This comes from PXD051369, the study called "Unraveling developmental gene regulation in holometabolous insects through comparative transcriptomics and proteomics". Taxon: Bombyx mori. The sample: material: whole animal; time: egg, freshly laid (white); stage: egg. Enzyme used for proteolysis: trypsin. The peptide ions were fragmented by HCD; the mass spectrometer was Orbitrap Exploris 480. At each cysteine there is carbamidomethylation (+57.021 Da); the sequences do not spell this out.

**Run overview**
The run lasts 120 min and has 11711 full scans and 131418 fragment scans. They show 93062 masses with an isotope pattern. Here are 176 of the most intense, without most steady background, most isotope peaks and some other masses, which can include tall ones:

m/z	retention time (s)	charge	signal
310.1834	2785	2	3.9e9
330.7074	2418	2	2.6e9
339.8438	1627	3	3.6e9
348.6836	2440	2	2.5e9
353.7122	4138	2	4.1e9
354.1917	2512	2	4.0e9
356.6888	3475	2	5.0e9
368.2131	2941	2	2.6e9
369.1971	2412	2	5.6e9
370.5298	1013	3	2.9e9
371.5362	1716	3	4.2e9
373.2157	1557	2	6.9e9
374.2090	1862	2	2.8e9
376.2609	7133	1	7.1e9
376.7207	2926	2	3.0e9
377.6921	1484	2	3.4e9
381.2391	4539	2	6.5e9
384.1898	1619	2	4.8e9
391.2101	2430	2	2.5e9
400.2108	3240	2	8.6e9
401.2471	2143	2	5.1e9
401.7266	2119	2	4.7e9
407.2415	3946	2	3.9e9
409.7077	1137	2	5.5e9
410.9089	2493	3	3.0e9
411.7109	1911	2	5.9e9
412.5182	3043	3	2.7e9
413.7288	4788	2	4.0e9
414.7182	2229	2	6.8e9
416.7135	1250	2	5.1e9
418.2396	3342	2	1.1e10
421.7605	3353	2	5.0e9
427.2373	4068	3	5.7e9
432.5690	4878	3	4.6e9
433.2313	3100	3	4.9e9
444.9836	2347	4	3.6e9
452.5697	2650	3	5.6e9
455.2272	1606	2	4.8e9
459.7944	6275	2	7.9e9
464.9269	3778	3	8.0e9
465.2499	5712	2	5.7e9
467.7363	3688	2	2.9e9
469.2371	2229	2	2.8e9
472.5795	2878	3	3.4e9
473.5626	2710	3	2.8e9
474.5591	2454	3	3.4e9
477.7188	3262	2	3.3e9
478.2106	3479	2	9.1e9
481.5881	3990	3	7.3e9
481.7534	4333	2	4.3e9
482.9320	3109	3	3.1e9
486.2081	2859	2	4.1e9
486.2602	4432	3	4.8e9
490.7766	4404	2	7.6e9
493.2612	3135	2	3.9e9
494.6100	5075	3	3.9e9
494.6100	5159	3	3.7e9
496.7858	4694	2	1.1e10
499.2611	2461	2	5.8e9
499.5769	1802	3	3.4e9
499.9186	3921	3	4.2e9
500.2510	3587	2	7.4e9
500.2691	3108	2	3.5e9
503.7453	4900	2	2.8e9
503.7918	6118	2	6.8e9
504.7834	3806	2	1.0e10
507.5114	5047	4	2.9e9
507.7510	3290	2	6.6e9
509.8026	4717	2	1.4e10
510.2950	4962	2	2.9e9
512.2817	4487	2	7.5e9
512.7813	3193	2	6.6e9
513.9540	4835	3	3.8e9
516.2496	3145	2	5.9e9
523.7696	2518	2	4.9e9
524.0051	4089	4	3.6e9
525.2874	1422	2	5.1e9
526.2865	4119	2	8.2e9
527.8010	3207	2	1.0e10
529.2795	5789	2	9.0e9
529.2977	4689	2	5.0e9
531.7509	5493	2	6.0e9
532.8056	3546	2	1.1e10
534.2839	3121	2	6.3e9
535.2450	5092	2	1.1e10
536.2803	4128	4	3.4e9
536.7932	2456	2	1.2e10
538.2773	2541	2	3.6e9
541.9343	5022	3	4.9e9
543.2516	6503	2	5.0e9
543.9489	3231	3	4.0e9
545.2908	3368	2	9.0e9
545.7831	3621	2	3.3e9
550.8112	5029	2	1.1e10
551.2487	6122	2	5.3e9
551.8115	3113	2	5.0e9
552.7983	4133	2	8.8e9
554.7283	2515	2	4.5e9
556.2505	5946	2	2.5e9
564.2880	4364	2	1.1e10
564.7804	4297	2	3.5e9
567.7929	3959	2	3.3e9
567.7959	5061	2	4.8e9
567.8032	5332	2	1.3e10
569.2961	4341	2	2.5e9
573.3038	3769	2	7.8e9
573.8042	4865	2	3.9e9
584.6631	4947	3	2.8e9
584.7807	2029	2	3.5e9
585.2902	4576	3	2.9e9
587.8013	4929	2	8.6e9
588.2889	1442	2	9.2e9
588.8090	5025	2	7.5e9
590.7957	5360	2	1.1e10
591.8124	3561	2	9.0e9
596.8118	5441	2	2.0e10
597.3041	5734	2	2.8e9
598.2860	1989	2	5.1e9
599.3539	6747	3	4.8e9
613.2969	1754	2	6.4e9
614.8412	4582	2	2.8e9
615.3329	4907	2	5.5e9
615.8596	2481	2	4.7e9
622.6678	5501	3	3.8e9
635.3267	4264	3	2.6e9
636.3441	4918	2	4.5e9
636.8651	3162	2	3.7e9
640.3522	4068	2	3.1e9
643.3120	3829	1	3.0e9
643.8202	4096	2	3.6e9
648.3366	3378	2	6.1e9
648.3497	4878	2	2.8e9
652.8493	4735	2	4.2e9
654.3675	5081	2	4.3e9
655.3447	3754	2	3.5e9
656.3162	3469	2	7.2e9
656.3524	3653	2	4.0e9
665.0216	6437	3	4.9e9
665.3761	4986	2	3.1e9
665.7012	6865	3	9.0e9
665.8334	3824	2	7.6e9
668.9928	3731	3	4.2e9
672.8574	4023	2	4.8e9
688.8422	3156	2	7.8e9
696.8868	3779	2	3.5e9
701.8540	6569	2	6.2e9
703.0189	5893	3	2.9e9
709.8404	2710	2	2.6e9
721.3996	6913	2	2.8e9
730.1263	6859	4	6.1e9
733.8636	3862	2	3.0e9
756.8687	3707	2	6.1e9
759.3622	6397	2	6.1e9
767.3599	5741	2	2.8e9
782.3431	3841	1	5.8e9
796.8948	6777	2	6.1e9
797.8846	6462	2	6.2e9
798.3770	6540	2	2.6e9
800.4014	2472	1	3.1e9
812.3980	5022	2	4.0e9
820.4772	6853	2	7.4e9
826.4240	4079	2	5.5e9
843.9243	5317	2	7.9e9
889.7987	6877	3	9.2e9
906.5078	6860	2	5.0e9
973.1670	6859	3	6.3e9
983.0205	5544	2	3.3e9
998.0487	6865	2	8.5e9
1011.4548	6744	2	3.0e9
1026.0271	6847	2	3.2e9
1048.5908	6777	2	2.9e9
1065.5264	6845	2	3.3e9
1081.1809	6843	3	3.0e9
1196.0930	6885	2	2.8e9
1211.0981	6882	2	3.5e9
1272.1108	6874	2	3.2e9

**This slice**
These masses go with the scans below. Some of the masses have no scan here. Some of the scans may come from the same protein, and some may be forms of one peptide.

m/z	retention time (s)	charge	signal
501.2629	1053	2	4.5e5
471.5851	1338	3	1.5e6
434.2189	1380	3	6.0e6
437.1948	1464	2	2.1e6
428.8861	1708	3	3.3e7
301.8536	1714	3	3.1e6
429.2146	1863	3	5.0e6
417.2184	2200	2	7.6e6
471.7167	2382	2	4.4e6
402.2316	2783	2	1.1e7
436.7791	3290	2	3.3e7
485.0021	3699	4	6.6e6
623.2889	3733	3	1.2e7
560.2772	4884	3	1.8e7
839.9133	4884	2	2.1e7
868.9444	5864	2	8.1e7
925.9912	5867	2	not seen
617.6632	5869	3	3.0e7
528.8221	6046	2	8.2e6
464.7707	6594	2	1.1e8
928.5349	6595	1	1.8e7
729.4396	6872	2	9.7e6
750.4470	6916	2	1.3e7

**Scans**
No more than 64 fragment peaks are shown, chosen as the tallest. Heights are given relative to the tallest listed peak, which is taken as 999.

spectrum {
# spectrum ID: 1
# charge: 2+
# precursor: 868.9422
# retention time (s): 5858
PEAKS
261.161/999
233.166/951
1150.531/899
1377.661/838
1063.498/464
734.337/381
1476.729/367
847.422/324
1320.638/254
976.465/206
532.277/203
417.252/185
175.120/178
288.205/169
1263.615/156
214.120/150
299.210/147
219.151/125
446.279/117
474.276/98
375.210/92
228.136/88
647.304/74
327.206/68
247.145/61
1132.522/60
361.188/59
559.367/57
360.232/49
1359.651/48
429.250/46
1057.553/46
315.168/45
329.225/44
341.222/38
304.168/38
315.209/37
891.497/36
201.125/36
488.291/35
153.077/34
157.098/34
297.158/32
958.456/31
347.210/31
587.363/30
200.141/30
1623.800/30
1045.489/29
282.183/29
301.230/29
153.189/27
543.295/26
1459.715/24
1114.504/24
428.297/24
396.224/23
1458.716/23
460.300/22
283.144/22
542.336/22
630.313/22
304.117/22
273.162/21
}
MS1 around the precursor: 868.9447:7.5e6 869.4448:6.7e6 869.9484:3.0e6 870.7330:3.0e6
Proposed sequence: IFVGGLSSEISDDEIR [99%]
Protein: RRM domain-containing protein (692750, A0A8R2C640)
Annotation: 261.161: b2; 233.166: a2; 1150.531: y10; 1377.661: y13; 1063.498: y9; 734.337: y6; 1476.729: y14; 847.422: y7; 1320.638: b13; 976.465: y8; 532.277: y4; 417.252: b4; 175.120: y1; 288.205: y2; 1263.615: y11; 214.120: VGG internal; 219.151: FV-CO internal; 446.279: a5; 474.276: b5; 228.136: GGL internal; 647.304: y5; 327.206: VGGL internal; 247.145: FV internal; 1132.522: y10-H2O; 361.188: FVGG internal; 559.367: a6; 360.232: b3; 1359.651: y13-H2O; 315.168: GGLS internal; 304.168: FVG internal; 201.125: LS internal; 157.098: VG internal; 958.456: y8-H2O; 587.363: b6; 1623.800: y15; 1045.489: y9-H2O; 1459.715: y14-H2O isotope; 1458.716: y14-H2O; 304.117: SSE internal

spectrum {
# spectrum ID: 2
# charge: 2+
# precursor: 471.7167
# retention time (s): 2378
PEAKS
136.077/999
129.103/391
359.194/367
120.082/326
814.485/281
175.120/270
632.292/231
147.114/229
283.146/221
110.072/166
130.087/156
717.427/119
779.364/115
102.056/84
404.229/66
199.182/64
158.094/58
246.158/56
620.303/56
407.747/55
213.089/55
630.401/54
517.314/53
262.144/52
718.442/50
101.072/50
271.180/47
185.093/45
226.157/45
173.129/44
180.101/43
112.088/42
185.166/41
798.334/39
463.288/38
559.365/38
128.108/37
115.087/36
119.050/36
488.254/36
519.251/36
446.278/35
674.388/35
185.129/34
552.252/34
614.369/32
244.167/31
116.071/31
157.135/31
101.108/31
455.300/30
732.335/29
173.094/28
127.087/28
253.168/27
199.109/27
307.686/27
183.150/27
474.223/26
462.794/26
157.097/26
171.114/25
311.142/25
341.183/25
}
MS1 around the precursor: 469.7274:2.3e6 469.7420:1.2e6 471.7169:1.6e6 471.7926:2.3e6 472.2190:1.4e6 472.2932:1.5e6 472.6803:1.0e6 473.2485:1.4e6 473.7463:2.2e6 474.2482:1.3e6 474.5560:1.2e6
Proposed sequence: YFGTDPDK [99%]
Protein: Calcium-transporting ATPase (100302733, C7AQP4)
Annotation: 136.077: imm. Y; 129.103: y1-H2O; 359.194: y3; 120.082: imm. F; 632.292: y6; 147.114: y1; 283.146: a2; 130.087: y1-NH3; 779.364: y7; 213.089: DP internal; 262.144: y2; 185.093: DP-CO internal; 101.108: imm. K; 474.223: y4; 311.142: b2; 341.183: y3-H2O

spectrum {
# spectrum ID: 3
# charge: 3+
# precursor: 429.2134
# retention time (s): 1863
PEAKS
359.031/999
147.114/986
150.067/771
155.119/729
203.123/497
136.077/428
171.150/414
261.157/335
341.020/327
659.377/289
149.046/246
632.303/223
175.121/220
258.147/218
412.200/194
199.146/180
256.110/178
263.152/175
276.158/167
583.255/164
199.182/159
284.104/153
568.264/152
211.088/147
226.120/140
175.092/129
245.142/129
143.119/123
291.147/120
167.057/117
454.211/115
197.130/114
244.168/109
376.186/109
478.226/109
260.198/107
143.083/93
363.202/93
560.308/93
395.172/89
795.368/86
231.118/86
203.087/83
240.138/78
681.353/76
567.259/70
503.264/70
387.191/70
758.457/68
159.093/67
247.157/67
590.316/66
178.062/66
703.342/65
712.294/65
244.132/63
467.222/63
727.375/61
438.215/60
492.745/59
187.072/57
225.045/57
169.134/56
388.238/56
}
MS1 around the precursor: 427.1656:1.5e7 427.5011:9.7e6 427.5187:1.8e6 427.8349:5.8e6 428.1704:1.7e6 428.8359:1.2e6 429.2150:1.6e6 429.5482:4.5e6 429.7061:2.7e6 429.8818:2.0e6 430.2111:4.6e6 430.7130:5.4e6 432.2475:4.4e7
Proposed sequence: VMAAGEHTIN(deam)NK [90%]; alternatively VMAAGEHTINN(deam)K [10%]
Too few site-determining ions to place the modification firmly.
Protein: RRM domain-containing protein (692750, A0A8R2C640)
Annotation, assuming the first: 147.114: y1; 203.123: a2; 261.157: y2; 412.200: b5-H2O; 245.142: y4++; 376.186: y3; 395.172: AGEH internal; 231.118: b2; 590.316: y5; 244.132: y2-NH3; 727.375: y6; 492.745: y9++

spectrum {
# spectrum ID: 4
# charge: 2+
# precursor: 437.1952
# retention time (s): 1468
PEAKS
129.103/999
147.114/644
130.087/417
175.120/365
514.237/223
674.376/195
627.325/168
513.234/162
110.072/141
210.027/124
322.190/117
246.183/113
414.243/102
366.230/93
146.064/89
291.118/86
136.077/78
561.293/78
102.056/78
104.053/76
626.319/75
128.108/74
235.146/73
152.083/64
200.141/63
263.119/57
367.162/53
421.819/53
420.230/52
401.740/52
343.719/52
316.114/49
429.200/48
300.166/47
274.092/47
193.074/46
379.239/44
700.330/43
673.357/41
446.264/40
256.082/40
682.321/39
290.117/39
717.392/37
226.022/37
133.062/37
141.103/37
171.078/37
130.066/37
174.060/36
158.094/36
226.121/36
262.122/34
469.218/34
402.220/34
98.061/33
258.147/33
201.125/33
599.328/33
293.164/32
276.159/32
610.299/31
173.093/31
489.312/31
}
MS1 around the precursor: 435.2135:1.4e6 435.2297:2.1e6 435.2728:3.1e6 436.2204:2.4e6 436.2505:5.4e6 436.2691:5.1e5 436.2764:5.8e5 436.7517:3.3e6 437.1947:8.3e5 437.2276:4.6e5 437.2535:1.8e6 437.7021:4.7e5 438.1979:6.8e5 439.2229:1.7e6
Proposed sequence: (ac)-MEDAHTK [80%]
Protein: Calcium-transporting ATPase (100302733, C7AQP4), if the peptide is right
Annotation: 129.103: y1-H2O; 147.114: y1; 130.087: y1-NH3; 110.072: imm. H; 146.064: a1; 102.056: imm. E; 104.053: imm. M; 316.114: EDA internal; 700.330: y6; 682.321: y6-H2O; 174.060: b1

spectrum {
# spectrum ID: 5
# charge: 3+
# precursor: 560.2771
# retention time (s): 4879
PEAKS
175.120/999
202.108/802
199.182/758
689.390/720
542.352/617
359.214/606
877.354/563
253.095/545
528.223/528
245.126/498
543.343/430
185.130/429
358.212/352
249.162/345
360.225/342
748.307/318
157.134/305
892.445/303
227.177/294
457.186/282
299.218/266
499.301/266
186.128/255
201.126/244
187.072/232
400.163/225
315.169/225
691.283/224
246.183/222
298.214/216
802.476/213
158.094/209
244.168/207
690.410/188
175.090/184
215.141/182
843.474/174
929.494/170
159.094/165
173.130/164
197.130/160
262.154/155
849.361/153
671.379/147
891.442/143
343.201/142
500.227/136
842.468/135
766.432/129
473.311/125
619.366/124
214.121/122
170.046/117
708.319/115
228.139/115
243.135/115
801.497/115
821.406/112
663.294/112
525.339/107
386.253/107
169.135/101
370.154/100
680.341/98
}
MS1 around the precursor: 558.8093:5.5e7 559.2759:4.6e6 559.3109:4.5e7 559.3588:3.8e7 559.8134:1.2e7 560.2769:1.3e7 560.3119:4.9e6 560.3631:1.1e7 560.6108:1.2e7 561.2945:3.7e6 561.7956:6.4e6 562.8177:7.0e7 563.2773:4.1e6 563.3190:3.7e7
Proposed sequence: DHFGAYGEIESINVK [99%]
Protein: RRM domain-containing protein (692750, A0A8R2C640)
Annotation: 689.390: y6; 877.354: b8; 253.095: b2; 528.223: b5; 360.225: y3; 748.307: b7; 457.186: b4; 400.163: b3; 315.169: SIN internal; 691.283: b6; 246.183: y2; 802.476: y7; 849.361: a8; 671.379: y6-H2O; 343.201: y3-NH3; 500.227: a5; 473.311: y4; 708.319: b13-H2O++; 663.294: a6

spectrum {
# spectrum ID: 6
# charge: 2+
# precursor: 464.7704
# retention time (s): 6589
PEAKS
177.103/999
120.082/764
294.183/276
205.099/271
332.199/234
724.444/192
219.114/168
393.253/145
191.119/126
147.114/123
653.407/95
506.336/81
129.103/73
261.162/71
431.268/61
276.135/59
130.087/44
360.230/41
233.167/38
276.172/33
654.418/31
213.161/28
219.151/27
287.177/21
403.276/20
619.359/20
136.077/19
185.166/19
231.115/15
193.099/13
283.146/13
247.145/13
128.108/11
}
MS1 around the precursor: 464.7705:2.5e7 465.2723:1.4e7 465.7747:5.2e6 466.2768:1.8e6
Proposed sequence: GFAFIVFK [99%]
Protein: RRM domain-containing protein (692750, A0A8R2C640)
Annotation: 177.103: a2; 120.082: imm. F; 294.183: y2; 205.099: b2; 332.199: AFI internal; 724.444: y6; 219.114: FA internal; 393.253: y3; 191.119: FA-CO internal; 147.114: y1; 653.407: y5; 506.336: y4; 129.103: y1-H2O; 261.162: FI internal; 431.268: AFIV internal; 276.135: b3; 130.087: y1-NH3; 360.230: FIV internal; 233.167: FI-CO internal; 276.172: y2-H2O; 213.161: IV internal; 219.151: VF-CO internal; 185.166: IV-CO internal; 247.145: VF internal

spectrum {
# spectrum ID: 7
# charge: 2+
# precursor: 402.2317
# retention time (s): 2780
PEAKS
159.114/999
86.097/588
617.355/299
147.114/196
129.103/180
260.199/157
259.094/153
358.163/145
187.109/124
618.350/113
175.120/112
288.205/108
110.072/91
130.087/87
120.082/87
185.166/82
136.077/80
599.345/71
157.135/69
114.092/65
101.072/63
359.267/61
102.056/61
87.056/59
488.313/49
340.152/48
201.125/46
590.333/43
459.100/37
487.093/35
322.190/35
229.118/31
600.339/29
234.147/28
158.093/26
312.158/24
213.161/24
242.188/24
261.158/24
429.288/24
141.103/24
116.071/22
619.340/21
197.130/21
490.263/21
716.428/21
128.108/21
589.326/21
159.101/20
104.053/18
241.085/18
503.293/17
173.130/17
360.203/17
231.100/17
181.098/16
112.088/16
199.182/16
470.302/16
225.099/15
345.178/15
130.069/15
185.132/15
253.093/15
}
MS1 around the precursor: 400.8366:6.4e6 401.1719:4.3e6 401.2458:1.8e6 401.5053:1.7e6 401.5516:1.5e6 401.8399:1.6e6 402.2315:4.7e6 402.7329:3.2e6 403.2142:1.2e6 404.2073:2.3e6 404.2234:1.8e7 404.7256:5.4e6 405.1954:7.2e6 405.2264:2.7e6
Proposed sequence: SVEEVLK [99%]
Protein: Calcium-transporting ATPase (100302733, C7AQP4)
Annotation: 159.114: a2; 86.097: imm. L/I; 617.355: y5; 147.114: y1; 129.103: y1-H2O; 260.199: y2; 259.094: EE internal; 358.163: VEE internal; 187.109: b2; 130.087: y1-NH3; 185.166: VL-CO internal; 599.345: y5-H2O; 359.267: y3; 102.056: imm. E; 488.313: y4; 340.152: VEE-H2O internal; 201.125: VE-CO internal; 229.118: VE internal; 213.161: VL internal; 242.188: y2-H2O; 716.428: y6; 241.085: EE-H2O internal; 231.100: EE-CO internal; 470.302: y4-H2O

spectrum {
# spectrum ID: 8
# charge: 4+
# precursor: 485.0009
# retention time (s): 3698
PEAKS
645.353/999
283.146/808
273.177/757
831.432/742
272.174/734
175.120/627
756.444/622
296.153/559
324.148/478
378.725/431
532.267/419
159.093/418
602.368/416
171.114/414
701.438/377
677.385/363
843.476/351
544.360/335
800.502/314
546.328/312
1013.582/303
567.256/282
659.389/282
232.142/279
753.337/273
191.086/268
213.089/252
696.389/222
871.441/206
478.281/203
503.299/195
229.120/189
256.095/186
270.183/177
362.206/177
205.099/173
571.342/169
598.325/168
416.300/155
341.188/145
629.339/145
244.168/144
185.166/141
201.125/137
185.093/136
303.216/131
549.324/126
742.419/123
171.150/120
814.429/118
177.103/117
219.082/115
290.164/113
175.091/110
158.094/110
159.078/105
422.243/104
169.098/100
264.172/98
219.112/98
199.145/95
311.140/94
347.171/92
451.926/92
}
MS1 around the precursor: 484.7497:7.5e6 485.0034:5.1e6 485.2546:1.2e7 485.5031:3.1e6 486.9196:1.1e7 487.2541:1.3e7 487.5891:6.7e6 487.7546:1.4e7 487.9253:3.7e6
Proposed sequence: YFGTDPDKGLSPDQIKR [99%]
Protein: Calcium-transporting ATPase (100302733, C7AQP4)
Annotation: 283.146: a2; 175.120: y1; 756.444: y6; 378.725: y6++; 677.385: y12++; 843.476: y7; 544.360: y4; 1013.582: y9; 659.389: y5; 571.342: y10++; 598.325: PDKGLS internal; 416.300: y3; 303.216: y2; 158.094: y1-NH3; 422.243: y7++; 264.172: y4-NH3++; 311.140: b2; 451.926: y12+++

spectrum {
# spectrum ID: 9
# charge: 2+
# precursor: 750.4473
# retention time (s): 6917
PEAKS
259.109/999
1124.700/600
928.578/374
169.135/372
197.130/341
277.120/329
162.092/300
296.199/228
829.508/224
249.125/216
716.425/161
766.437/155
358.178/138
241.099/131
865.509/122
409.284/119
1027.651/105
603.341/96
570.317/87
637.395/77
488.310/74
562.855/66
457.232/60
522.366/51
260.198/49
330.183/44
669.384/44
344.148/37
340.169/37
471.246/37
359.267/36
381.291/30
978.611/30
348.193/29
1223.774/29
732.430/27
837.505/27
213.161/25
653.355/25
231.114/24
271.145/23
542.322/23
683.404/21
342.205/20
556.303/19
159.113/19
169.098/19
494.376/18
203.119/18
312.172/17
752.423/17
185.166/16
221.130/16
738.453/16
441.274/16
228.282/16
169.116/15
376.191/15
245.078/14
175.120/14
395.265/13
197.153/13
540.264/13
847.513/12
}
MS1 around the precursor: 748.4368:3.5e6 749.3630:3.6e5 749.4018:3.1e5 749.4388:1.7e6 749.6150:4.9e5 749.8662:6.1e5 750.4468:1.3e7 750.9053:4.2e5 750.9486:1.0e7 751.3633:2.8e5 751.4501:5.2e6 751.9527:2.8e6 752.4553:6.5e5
Proposed sequence: (ac)-FSVPVVLLDEVLK [85%]
Protein: Calcium-transporting ATPase (100302733, C7AQP4)
Annotation: 259.109: b2-H2O; 1124.700: y10; 928.578: y8; 169.135: VP-CO internal; 197.130: VP internal; 277.120: b2; 162.092: a1; 296.199: VPV internal; 829.508: y7; 249.125: a2; 716.425: y6; 358.178: b3-H2O; 409.284: PVVL internal; 1027.651: y9; 603.341: y5; 637.395: PVVLLD internal; 488.310: y4; 562.855: y10++; 457.232: LDEV internal; 522.366: PVVLL internal; 260.198: y2; 344.148: DEV internal; 471.246: LLDE internal; 359.267: y3; 348.193: a3; 1223.774: y11; 213.161: VL internal; 342.205: LLD internal; 185.166: VL-CO internal; 441.274: VLLD internal; 376.191: b3; 245.078: DE internal

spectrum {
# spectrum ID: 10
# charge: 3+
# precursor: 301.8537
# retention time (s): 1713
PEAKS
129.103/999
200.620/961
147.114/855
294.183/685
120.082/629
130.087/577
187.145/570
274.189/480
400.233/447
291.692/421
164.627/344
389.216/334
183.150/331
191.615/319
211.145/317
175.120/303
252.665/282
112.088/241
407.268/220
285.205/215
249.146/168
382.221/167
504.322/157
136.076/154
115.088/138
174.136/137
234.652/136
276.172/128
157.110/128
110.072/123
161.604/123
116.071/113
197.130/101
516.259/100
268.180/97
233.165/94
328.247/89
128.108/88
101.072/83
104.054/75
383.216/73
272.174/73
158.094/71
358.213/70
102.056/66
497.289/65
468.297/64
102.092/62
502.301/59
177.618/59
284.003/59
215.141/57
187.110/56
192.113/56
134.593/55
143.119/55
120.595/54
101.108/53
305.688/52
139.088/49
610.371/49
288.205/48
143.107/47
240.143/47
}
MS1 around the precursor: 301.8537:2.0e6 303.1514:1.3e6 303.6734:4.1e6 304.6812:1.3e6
Proposed sequence: RKDPLFK [99%]
Protein: Mitochondrial import receptor subunit TOM20 homolog (A0A8R2AGQ8)
Annotation: 129.103: y1-H2O; 200.620: b3++; 147.114: y1; 294.183: y2; 120.082: imm. F; 130.087: y1-NH3; 400.233: b3; 183.150: PL-CO internal; 191.615: b3-H2O++; 211.145: PL internal; 252.665: y4++; 112.088: imm. R-NH3; 407.268: y3; 285.205: b2; 249.146: b4++; 382.221: b3-H2O; 504.322: y4; 276.172: y2-H2O; 268.180: b2-NH3; 358.213: PLF internal; 497.289: b4; 134.593: b2-NH3++; 101.108: imm. K; 305.688: b5++; 610.371: b5; 143.107: b2++; 240.143: b4-H2O++

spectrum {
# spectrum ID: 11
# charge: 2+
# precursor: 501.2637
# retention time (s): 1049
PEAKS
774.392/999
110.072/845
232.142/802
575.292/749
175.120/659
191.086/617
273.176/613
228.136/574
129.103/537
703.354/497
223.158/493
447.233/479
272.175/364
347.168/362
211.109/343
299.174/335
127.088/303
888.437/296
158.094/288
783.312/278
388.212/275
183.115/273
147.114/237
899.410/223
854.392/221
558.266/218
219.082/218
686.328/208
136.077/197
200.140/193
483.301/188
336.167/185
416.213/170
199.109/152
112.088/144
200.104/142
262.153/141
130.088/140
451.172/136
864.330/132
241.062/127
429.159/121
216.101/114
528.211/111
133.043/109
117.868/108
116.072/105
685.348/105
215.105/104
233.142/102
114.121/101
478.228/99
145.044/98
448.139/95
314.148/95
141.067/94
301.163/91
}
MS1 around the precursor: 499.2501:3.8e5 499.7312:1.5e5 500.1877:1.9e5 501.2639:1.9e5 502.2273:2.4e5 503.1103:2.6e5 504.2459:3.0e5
Proposed sequence: LNAQQNASR [99%]
Protein: Mitochondrial import receptor subunit TOM20 homolog (A0A8R2AGQ8)
Annotation: 774.392: y7; 575.292: y5; 175.120: y1; 228.136: b2; 703.354: y6; 447.233: y4; 211.109: b2-NH3; 299.174: b3; 888.437: y8; 158.094: y1-NH3; 558.266: y5-NH3; 686.328: y6-NH3; 200.140: a2; 112.088: imm. R-NH3; 262.153: y2; 685.348: y6-H2O; 314.148: NAQ internal

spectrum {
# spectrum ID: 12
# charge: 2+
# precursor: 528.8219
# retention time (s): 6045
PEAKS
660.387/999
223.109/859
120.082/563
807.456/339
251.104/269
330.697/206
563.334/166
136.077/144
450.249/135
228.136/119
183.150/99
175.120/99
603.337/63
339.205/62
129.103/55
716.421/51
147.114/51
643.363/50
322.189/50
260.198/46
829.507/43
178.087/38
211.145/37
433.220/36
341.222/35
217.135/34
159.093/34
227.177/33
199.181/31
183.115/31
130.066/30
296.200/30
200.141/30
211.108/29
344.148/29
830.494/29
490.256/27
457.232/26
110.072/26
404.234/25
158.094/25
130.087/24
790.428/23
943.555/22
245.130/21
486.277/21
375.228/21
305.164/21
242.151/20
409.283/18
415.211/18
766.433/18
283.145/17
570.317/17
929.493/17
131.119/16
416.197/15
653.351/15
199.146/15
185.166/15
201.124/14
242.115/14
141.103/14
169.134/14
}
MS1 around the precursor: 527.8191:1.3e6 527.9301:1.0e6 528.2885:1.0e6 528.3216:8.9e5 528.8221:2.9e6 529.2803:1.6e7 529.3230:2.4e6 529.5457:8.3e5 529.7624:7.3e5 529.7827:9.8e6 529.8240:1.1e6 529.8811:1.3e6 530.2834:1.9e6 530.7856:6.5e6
Proposed sequence: LNLLIDDIK [90%]
Protein: AB hydrolase-1 domain-containing protein (A0A8R2AU49)
Annotation: 228.136: b2; 603.337: y5; 129.103: y1-H2O; 716.421: y6; 147.114: y1; 260.198: y2; 829.507: y7; 341.222: b3; 200.141: a2; 211.108: b2-NH3; 490.256: y4; 130.087: y1-NH3; 943.555: y8; 375.228: y3
Probable co-eluting peptide: SYFPIQFR (2+), giving 175.120: y1; 251.104: b2; 322.189: y2; 450.249: y3; 563.334: y4; 660.387: y5; 807.456: y6

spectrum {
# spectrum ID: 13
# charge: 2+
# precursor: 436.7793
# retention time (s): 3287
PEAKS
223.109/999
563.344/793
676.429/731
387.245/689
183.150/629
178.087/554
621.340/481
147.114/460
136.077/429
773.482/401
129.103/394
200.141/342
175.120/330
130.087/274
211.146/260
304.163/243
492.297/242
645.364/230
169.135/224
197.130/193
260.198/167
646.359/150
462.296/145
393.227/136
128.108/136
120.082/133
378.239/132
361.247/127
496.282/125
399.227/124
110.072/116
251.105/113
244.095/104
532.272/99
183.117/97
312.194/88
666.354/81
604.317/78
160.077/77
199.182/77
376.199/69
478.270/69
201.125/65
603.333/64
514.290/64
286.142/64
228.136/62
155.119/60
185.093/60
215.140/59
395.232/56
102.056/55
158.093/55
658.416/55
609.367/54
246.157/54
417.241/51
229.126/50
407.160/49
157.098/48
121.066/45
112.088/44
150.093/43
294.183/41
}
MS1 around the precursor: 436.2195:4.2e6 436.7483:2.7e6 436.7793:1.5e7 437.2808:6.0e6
Proposed sequence: VPLTTTLK [99%]
Protein: Calcium-transporting ATPase (100302733, C7AQP4)
Annotation: 563.344: y5; 676.429: y6; 387.245: y7++; 147.114: y1; 773.482: y7; 129.103: y1-H2O; 130.087: y1-NH3; 169.135: a2; 197.130: b2; 260.198: y2; 462.296: y4; 378.239: y7-H2O++; 361.247: y3; 312.194: PLT internal; 514.290: PLTTT internal; 658.416: y6-H2O; 417.241: LTTT internal; 294.183: PLT-H2O internal

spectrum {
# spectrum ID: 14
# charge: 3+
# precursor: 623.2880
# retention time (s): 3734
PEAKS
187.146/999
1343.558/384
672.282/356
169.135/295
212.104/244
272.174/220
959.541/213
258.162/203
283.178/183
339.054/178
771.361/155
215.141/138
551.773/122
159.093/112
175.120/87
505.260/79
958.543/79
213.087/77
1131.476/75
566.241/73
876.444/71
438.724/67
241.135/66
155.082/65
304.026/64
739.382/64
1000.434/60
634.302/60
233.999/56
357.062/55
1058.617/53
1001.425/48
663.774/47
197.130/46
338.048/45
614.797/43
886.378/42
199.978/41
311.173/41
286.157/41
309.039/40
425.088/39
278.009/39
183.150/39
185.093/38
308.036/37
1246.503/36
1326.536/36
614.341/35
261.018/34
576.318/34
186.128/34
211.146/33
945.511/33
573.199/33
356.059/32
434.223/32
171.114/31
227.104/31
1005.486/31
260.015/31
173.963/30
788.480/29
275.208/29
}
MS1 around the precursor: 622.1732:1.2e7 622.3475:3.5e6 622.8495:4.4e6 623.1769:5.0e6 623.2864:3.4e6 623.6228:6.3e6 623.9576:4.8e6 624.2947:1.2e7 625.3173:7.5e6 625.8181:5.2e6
Proposed sequence: TLGGPVPDMNDHEAMQR [99%]
Protein: Mitochondrial import receptor subunit TOM20 homolog (A0A8R2AGQ8)
Annotation: 187.146: a2; 1343.558: y11; 672.282: y11++; 212.104: GGP internal; 771.361: y6; 215.141: b2; 175.120: y1; 505.260: y4; 213.087: PD internal; 1131.476: y9; 566.241: y9++; 155.082: GP internal; 1000.434: y8; 634.302: y5; 663.774: y11-NH3++; 197.130: b2-H2O; 311.173: b4-H2O; 286.157: y2-NH3; 185.093: PD-CO internal; 1246.503: y10; 1326.536: y11-NH3; 573.199: PDMND internal; 434.223: y3; 171.114: LG internal

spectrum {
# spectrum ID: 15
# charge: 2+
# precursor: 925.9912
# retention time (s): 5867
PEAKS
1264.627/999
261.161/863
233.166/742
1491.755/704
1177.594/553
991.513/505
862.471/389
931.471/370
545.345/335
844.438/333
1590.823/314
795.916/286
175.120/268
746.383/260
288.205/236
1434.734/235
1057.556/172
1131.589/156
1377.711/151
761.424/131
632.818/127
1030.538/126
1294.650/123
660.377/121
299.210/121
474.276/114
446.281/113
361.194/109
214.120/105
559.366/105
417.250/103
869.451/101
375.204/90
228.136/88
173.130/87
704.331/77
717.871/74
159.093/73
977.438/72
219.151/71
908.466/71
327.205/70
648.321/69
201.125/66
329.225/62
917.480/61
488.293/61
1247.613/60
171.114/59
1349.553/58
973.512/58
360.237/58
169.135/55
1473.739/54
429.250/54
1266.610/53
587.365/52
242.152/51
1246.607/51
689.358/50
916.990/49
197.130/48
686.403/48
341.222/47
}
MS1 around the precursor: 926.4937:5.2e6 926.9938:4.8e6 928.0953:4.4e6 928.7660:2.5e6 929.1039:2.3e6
Proposed sequence: LFVGGLSWETTDKELR [99%]
Protein: RRM domain-containing protein (692750, A0A8R2C640)
Annotation: 1264.627: y10; 261.161: b2; 233.166: a2; 1491.755: y13; 1177.594: y9; 991.513: y8; 862.471: y7; 545.345: y4; 1590.823: y14; 795.916: y14++; 175.120: y1; 746.383: y13++; 288.205: y2; 1434.734: b13; 1377.711: y11; 761.424: y6; 632.818: y10++; 660.377: y5; 474.276: b5; 446.281: a5; 214.120: VGG internal; 559.366: a6; 417.250: b4; 869.451: y15++; 228.136: GGL internal; 173.130: LS-CO internal; 717.871: b13++; 159.093: imm. W; 327.205: VGGL internal; 201.125: LS internal; 917.480: p-NH3++; 1247.613: y10-H2O isotope; 171.114: GL internal; 1473.739: y13-H2O; 587.365: b6; 1246.607: y10-H2O; 689.358: y11++; 916.990: p-H2O++

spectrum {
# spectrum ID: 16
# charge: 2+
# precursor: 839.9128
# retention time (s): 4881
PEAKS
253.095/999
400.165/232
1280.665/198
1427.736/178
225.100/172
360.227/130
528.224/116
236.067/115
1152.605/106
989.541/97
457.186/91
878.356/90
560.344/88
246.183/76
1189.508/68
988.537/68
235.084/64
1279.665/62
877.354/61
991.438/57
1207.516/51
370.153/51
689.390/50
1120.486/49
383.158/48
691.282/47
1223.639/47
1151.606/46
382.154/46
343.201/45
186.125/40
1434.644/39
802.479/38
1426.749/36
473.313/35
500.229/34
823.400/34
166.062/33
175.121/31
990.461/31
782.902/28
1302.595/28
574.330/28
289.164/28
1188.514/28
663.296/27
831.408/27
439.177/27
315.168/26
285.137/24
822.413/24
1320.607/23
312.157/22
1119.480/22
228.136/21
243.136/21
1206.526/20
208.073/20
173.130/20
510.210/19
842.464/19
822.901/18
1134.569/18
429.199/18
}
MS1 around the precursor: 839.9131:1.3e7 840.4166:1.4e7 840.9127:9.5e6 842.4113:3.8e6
The same neutral mass as scan 5, in a different charge state and at about the same time. The peaks in common include scan 5's b5, b6, b8, y2, y3, y4, y6 and y7.
Proposed sequence: DHFGAYGEIESINVK [99%]
Protein: RRM domain-containing protein (692750, A0A8R2C640)
Annotation: 253.095: b2; 400.165: b3; 225.100: a2; 360.227: y3; 528.224: b5; 457.186: b4; 560.344: y5; 246.183: y2; 988.537: y9; 235.084: b2-H2O; 1279.665: y12; 877.354: b8; 689.390: y6; 691.282: b6; 1151.606: y10; 382.154: b3-H2O; 343.201: y3-NH3; 802.479: y7; 1426.749: y13; 473.313: y4; 500.229: a5; 1188.514: b11-H2O; 663.296: a6; 831.408: p-NH3++; 439.177: b8++; 315.168: SIN internal; 285.137: HF internal; 1119.480: b10; 228.136: IN internal; 243.136: EI internal; 1206.526: b11; 510.210: b5-H2O; 1134.569: y10-NH3; 429.199: GEIE internal

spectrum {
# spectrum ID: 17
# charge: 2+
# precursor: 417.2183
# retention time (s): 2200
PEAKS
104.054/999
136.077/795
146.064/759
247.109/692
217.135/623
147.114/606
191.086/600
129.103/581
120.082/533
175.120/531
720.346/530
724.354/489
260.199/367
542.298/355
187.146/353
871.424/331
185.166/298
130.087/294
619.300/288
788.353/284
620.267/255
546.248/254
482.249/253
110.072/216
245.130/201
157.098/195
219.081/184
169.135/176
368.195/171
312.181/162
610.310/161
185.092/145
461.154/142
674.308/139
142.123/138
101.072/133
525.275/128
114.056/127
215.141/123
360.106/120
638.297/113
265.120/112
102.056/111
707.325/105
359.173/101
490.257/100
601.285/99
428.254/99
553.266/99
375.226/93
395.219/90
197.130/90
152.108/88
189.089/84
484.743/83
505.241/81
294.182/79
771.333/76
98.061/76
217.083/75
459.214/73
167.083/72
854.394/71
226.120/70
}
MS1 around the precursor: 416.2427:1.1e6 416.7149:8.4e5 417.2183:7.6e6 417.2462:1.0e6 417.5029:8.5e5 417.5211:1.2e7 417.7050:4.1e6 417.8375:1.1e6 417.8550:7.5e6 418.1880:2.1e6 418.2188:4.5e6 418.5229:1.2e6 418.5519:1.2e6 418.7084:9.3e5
Proposed sequence: LTEDDLK [90%]
Protein: Glycosyl-phosphatidyl-inositol-anchored protein (693083, Q2F695)
Annotation: 147.114: y1; 129.103: y1-H2O; 720.346: y6; 260.199: y2; 187.146: a2; 130.087: y1-NH3; 619.300: y5; 215.141: b2; 102.056: imm. E; 490.257: y4; 601.285: y5-H2O; 375.226: y3; 197.130: b2-H2O; 459.214: b4

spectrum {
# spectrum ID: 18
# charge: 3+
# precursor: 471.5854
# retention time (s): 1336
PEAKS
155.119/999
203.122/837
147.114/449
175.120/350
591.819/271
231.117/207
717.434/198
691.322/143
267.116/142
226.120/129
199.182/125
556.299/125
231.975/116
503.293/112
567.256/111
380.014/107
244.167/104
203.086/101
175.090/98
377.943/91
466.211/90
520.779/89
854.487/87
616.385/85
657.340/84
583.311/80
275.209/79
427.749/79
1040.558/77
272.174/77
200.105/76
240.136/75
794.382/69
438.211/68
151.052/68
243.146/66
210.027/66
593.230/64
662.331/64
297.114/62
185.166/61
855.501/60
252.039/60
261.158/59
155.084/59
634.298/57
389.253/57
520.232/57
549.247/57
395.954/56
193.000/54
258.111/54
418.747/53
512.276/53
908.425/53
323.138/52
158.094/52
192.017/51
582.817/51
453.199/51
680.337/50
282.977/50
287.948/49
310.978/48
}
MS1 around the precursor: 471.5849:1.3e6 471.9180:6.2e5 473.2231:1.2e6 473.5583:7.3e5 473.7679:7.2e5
Relative to scan 3, the neutral mass is about 127.12 Da heavier. Shared peaks include that scan's b2 and y1. Moved by the same mass, divided by the ion's charge: scan 3's y3 to 503.293 (y4 here), y5 to 717.434 (y6 here), y6 to 854.487 (y7 here), y9++ to 556.299 (y10++ here).
Proposed sequence: VMAAGEHTINNKK [99%]
Protein: RRM domain-containing protein (692750, A0A8R2C640)
Annotation: 203.122: a2; 147.114: y1; 591.819: y11++; 231.117: b2; 717.434: y6; 556.299: y10++; 503.293: y4; 520.779: y9++; 854.487: y7; 616.385: y5; 657.340: y12++; 583.311: y11-NH3++; 275.209: y2; 427.749: y7++; 1040.558: y9; 200.105: AAG internal; 389.253: y3; 258.111: AGE internal; 418.747: y7-H2O++; 582.817: y11-H2O++

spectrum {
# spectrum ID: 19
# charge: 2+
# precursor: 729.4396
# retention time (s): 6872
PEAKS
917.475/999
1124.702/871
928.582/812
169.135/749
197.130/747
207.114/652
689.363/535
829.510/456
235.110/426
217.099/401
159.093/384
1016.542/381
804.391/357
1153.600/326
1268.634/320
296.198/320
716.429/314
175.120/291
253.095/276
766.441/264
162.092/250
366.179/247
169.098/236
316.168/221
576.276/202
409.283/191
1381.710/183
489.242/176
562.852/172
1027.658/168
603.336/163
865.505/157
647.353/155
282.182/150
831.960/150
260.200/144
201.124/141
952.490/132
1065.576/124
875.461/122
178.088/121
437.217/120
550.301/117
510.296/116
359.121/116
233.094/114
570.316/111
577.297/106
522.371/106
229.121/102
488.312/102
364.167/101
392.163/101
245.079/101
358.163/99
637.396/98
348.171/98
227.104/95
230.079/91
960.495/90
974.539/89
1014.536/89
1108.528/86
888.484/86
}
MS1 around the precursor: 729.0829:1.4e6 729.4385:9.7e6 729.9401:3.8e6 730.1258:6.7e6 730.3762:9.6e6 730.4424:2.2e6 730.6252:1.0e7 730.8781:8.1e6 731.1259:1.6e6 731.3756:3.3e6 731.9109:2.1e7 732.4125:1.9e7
Compared with scan 9, the neutral mass is about 42.02 Da lighter. Shared peaks include that scan's y4, y5, y6, y7, y8, y9, y10 and y10++. Shifted by that mass: that scan's b2 to 235.110.
Proposed sequence: FSVPVVLLDEVLK [99%]
Protein: Calcium-transporting ATPase (100302733, C7AQP4)
Annotation: 1124.702: y10; 928.582: y8; 207.114: a2; 829.510: y7; 235.110: b2; 217.099: b2-H2O; 296.198: VPV internal; 716.429: y6; 316.168: b3-H2O; 409.283: PVVL internal; 562.852: y10++; 1027.658: y9; 603.336: y5; 260.200: y2; 522.371: PVVLL internal; 488.312: y4; 358.163: LDE internal; 637.396: PVVLLD internal

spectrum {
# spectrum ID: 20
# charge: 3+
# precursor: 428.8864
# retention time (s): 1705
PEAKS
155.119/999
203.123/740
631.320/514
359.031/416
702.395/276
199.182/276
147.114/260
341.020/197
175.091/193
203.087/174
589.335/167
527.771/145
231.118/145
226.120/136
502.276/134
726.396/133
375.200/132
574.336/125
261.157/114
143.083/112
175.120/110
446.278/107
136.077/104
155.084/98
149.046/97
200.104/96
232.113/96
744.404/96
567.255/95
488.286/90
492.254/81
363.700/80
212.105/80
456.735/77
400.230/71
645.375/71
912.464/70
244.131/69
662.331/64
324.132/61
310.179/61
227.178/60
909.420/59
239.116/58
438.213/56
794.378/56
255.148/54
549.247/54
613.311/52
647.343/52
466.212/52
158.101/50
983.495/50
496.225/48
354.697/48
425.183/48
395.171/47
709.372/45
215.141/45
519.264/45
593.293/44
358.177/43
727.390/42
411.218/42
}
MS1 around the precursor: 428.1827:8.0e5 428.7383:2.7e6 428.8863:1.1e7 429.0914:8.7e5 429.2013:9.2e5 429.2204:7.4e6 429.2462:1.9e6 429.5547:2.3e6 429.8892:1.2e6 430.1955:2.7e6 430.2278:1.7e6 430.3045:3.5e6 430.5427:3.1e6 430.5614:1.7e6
Compared with scan 3, the neutral mass is about 0.98 Da lighter. Shared peaks include that scan's b2, y1 and y2. Moved by the same mass, divided by the ion's charge: scan 3's y3 to 375.200, y5 to 589.335, y6 to 726.396, y9++ to 492.254.
Proposed sequence: VMAAGEHTINNK [99%]
Protein: RRM domain-containing protein (692750, A0A8R2C640)
Annotation: 203.123: a2; 147.114: y1; 589.335: y5; 527.771: y10++; 231.118: b2; 726.396: y6; 375.200: y3; 261.157: y2; 200.104: AAG internal; 488.286: y4; 492.254: y9++; 363.700: y6++; 456.735: y8++; 912.464: y8; 244.131: y2-NH3; 324.132: GEH internal; 983.495: y9; 354.697: y6-H2O++; 425.183: GEHT internal; 395.171: AGEH internal; 709.372: y6-NH3; 519.264: y10-NH3++; 593.293: y11++; 358.177: y3-NH3

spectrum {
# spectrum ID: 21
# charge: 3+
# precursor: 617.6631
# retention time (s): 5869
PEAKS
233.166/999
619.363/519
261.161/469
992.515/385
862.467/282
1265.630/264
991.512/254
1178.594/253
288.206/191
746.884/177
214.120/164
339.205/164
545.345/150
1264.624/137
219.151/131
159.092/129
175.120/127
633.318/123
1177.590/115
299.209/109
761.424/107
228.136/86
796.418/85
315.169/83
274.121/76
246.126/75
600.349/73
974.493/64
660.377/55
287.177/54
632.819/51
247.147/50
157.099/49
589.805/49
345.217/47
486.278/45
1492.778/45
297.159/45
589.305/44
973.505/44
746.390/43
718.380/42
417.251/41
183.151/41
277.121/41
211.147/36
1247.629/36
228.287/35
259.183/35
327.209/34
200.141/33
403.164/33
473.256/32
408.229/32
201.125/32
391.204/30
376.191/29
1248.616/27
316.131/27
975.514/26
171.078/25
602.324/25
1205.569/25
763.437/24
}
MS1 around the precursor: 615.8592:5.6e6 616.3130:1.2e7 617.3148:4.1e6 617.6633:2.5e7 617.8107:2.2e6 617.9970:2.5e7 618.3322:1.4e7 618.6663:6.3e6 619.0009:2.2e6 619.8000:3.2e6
The same neutral mass as scan 15, in a different charge state and at about the same time. Shared peaks include that scan's y5, y6, y7, y8, y9, y10, y10++ and y13++.
Proposed sequence: LFVGGLSWETTDKELR [99%]
Protein: RRM domain-containing protein (692750, A0A8R2C640)
Annotation: 233.166: a2; 261.161: b2; 862.467: y7; 991.512: y8; 288.206: y2; 214.120: VGG internal; 545.345: y4; 1264.624: y10; 219.151: FV-CO internal; 159.092: imm. W; 175.120: y1; 1177.590: y9; 761.424: y6; 228.136: GGL internal; 315.169: GGLS internal; 274.121: SW internal; 246.126: SW-CO internal; 974.493: y8-NH3; 660.377: y5; 632.819: y10++; 247.147: FV internal; 157.099: VG internal; 589.805: y9++ isotope; 589.305: y9++; 973.505: y8-H2O; 746.390: y13++; 417.251: b4; 403.164: SWE internal; 201.125: LS internal; 316.131: WE internal

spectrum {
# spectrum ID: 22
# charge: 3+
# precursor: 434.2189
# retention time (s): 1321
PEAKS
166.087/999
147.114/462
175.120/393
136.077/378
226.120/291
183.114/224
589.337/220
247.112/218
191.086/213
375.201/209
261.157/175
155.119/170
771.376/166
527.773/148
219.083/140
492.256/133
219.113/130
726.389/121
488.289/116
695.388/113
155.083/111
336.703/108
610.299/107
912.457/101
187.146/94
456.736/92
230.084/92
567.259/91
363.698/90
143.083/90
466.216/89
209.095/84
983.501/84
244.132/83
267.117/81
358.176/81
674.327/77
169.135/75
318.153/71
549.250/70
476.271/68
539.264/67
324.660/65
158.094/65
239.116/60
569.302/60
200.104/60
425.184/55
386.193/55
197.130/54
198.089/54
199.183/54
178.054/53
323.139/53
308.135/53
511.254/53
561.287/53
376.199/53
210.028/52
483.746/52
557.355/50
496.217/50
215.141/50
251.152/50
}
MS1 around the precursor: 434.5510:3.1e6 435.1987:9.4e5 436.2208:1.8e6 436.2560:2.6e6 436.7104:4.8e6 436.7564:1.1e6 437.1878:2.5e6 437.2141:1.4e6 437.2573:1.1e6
Compared with scan 20, this peptide measures about 16.00 Da heavier. The peaks in common include scan 20's y5, y6, y6++, y8, y8++, y9, y9++ and y10++. Moved by the same mass: scan 20's b2 to 247.112.
Proposed sequence: VM(ox)AAGEHTINNK [99%]
Protein: RRM domain-containing protein (692750, A0A8R2C640)
Annotation: 147.114: y1; 183.114: b2-CH4SO; 589.337: y5; 247.112: b2; 375.201: y3; 261.157: y2; 527.773: y10++; 492.256: y9++; 219.113: a2; 726.389: y6; 488.289: y4; 912.457: y8; 456.736: y8++; 363.698: y6++; 983.501: y9; 244.132: y2-NH3; 358.176: y3-NH3; 318.153: b3; 200.104: AAG internal; 425.184: GEHT internal; 511.254: b6-CH4SO; 483.746: y9-NH3++

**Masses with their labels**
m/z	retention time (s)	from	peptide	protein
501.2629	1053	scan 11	LNAQQNASR	Mitochondrial import receptor subunit TOM20 homolog (A0A8R2AGQ8)
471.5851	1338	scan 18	VMAAGEHTINNKK	RRM domain-containing protein (A0A8R2C640)
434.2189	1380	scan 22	VM(ox)AAGEHTINNK	RRM domain-containing protein (A0A8R2C640)
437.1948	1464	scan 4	(ac)-MEDAHTK (uncertain)	Calcium-transporting ATPase (C7AQP4), if the peptide is right
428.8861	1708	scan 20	VMAAGEHTINNK	RRM domain-containing protein (A0A8R2C640)
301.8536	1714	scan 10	RKDPLFK	Mitochondrial import receptor subunit TOM20 homolog (A0A8R2AGQ8)
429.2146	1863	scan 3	VMAAGEHTIN(deam)NK (site uncertain)	RRM domain-containing protein (A0A8R2C640)
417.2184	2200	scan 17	LTEDDLK	Glycosyl-phosphatidyl-inositol-anchored protein (Q2F695)
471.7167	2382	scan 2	YFGTDPDK	Calcium-transporting ATPase (C7AQP4)
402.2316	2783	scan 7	SVEEVLK	Calcium-transporting ATPase (C7AQP4)
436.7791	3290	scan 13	VPLTTTLK	Calcium-transporting ATPase (C7AQP4)
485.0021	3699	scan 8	YFGTDPDKGLSPDQIKR	Calcium-transporting ATPase (C7AQP4)
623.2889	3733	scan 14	TLGGPVPDMNDHEAMQR	Mitochondrial import receptor subunit TOM20 homolog (A0A8R2AGQ8)
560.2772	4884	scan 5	DHFGAYGEIESINVK	RRM domain-containing protein (A0A8R2C640)
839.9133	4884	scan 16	DHFGAYGEIESINVK	RRM domain-containing protein (A0A8R2C640)
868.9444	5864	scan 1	IFVGGLSSEISDDEIR	RRM domain-containing protein (A0A8R2C640)
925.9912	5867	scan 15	LFVGGLSWETTDKELR	RRM domain-containing protein (A0A8R2C640)
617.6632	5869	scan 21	LFVGGLSWETTDKELR	RRM domain-containing protein (A0A8R2C640)
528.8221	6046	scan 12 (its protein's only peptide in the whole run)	LNLLIDDIK	AB hydrolase-1 domain-containing protein (A0A8R2AU49) (rests on one peptide)
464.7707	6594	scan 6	GFAFIVFK	RRM domain-containing protein (A0A8R2C640)
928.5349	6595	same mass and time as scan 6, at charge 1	GFAFIVFK	RRM domain-containing protein (A0A8R2C640)
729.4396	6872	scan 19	FSVPVVLLDEVLK	Calcium-transporting ATPase (C7AQP4)
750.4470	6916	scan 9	(ac)-FSVPVVLLDEVLK	Calcium-transporting ATPase (C7AQP4)

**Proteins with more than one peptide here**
- Scans 1, 3, 5, 6, 15, 16, 18, 20, 21 and 22: 6 peptides of RRM domain-containing protein (692750, A0A8R2C640). These scans cover residues 45-75, 85-92, 100-112 and 125-140 of its 324 residues.
- Scans 2, 7, 8, 9, 13 and 19: 5 peptides of Calcium-transporting ATPase (100302733, C7AQP4). These scans cover residues 8-31, 535-542 and 973-985 of its 1025 residues. Scan 4 may belong here too.
- Scans 10, 11 and 14: 3 peptides of Mitochondrial import receptor subunit TOM20 homolog (A0A8R2AGQ8). These scans cover residues 32-38, 46-54 and 57-73 of its 155 residues.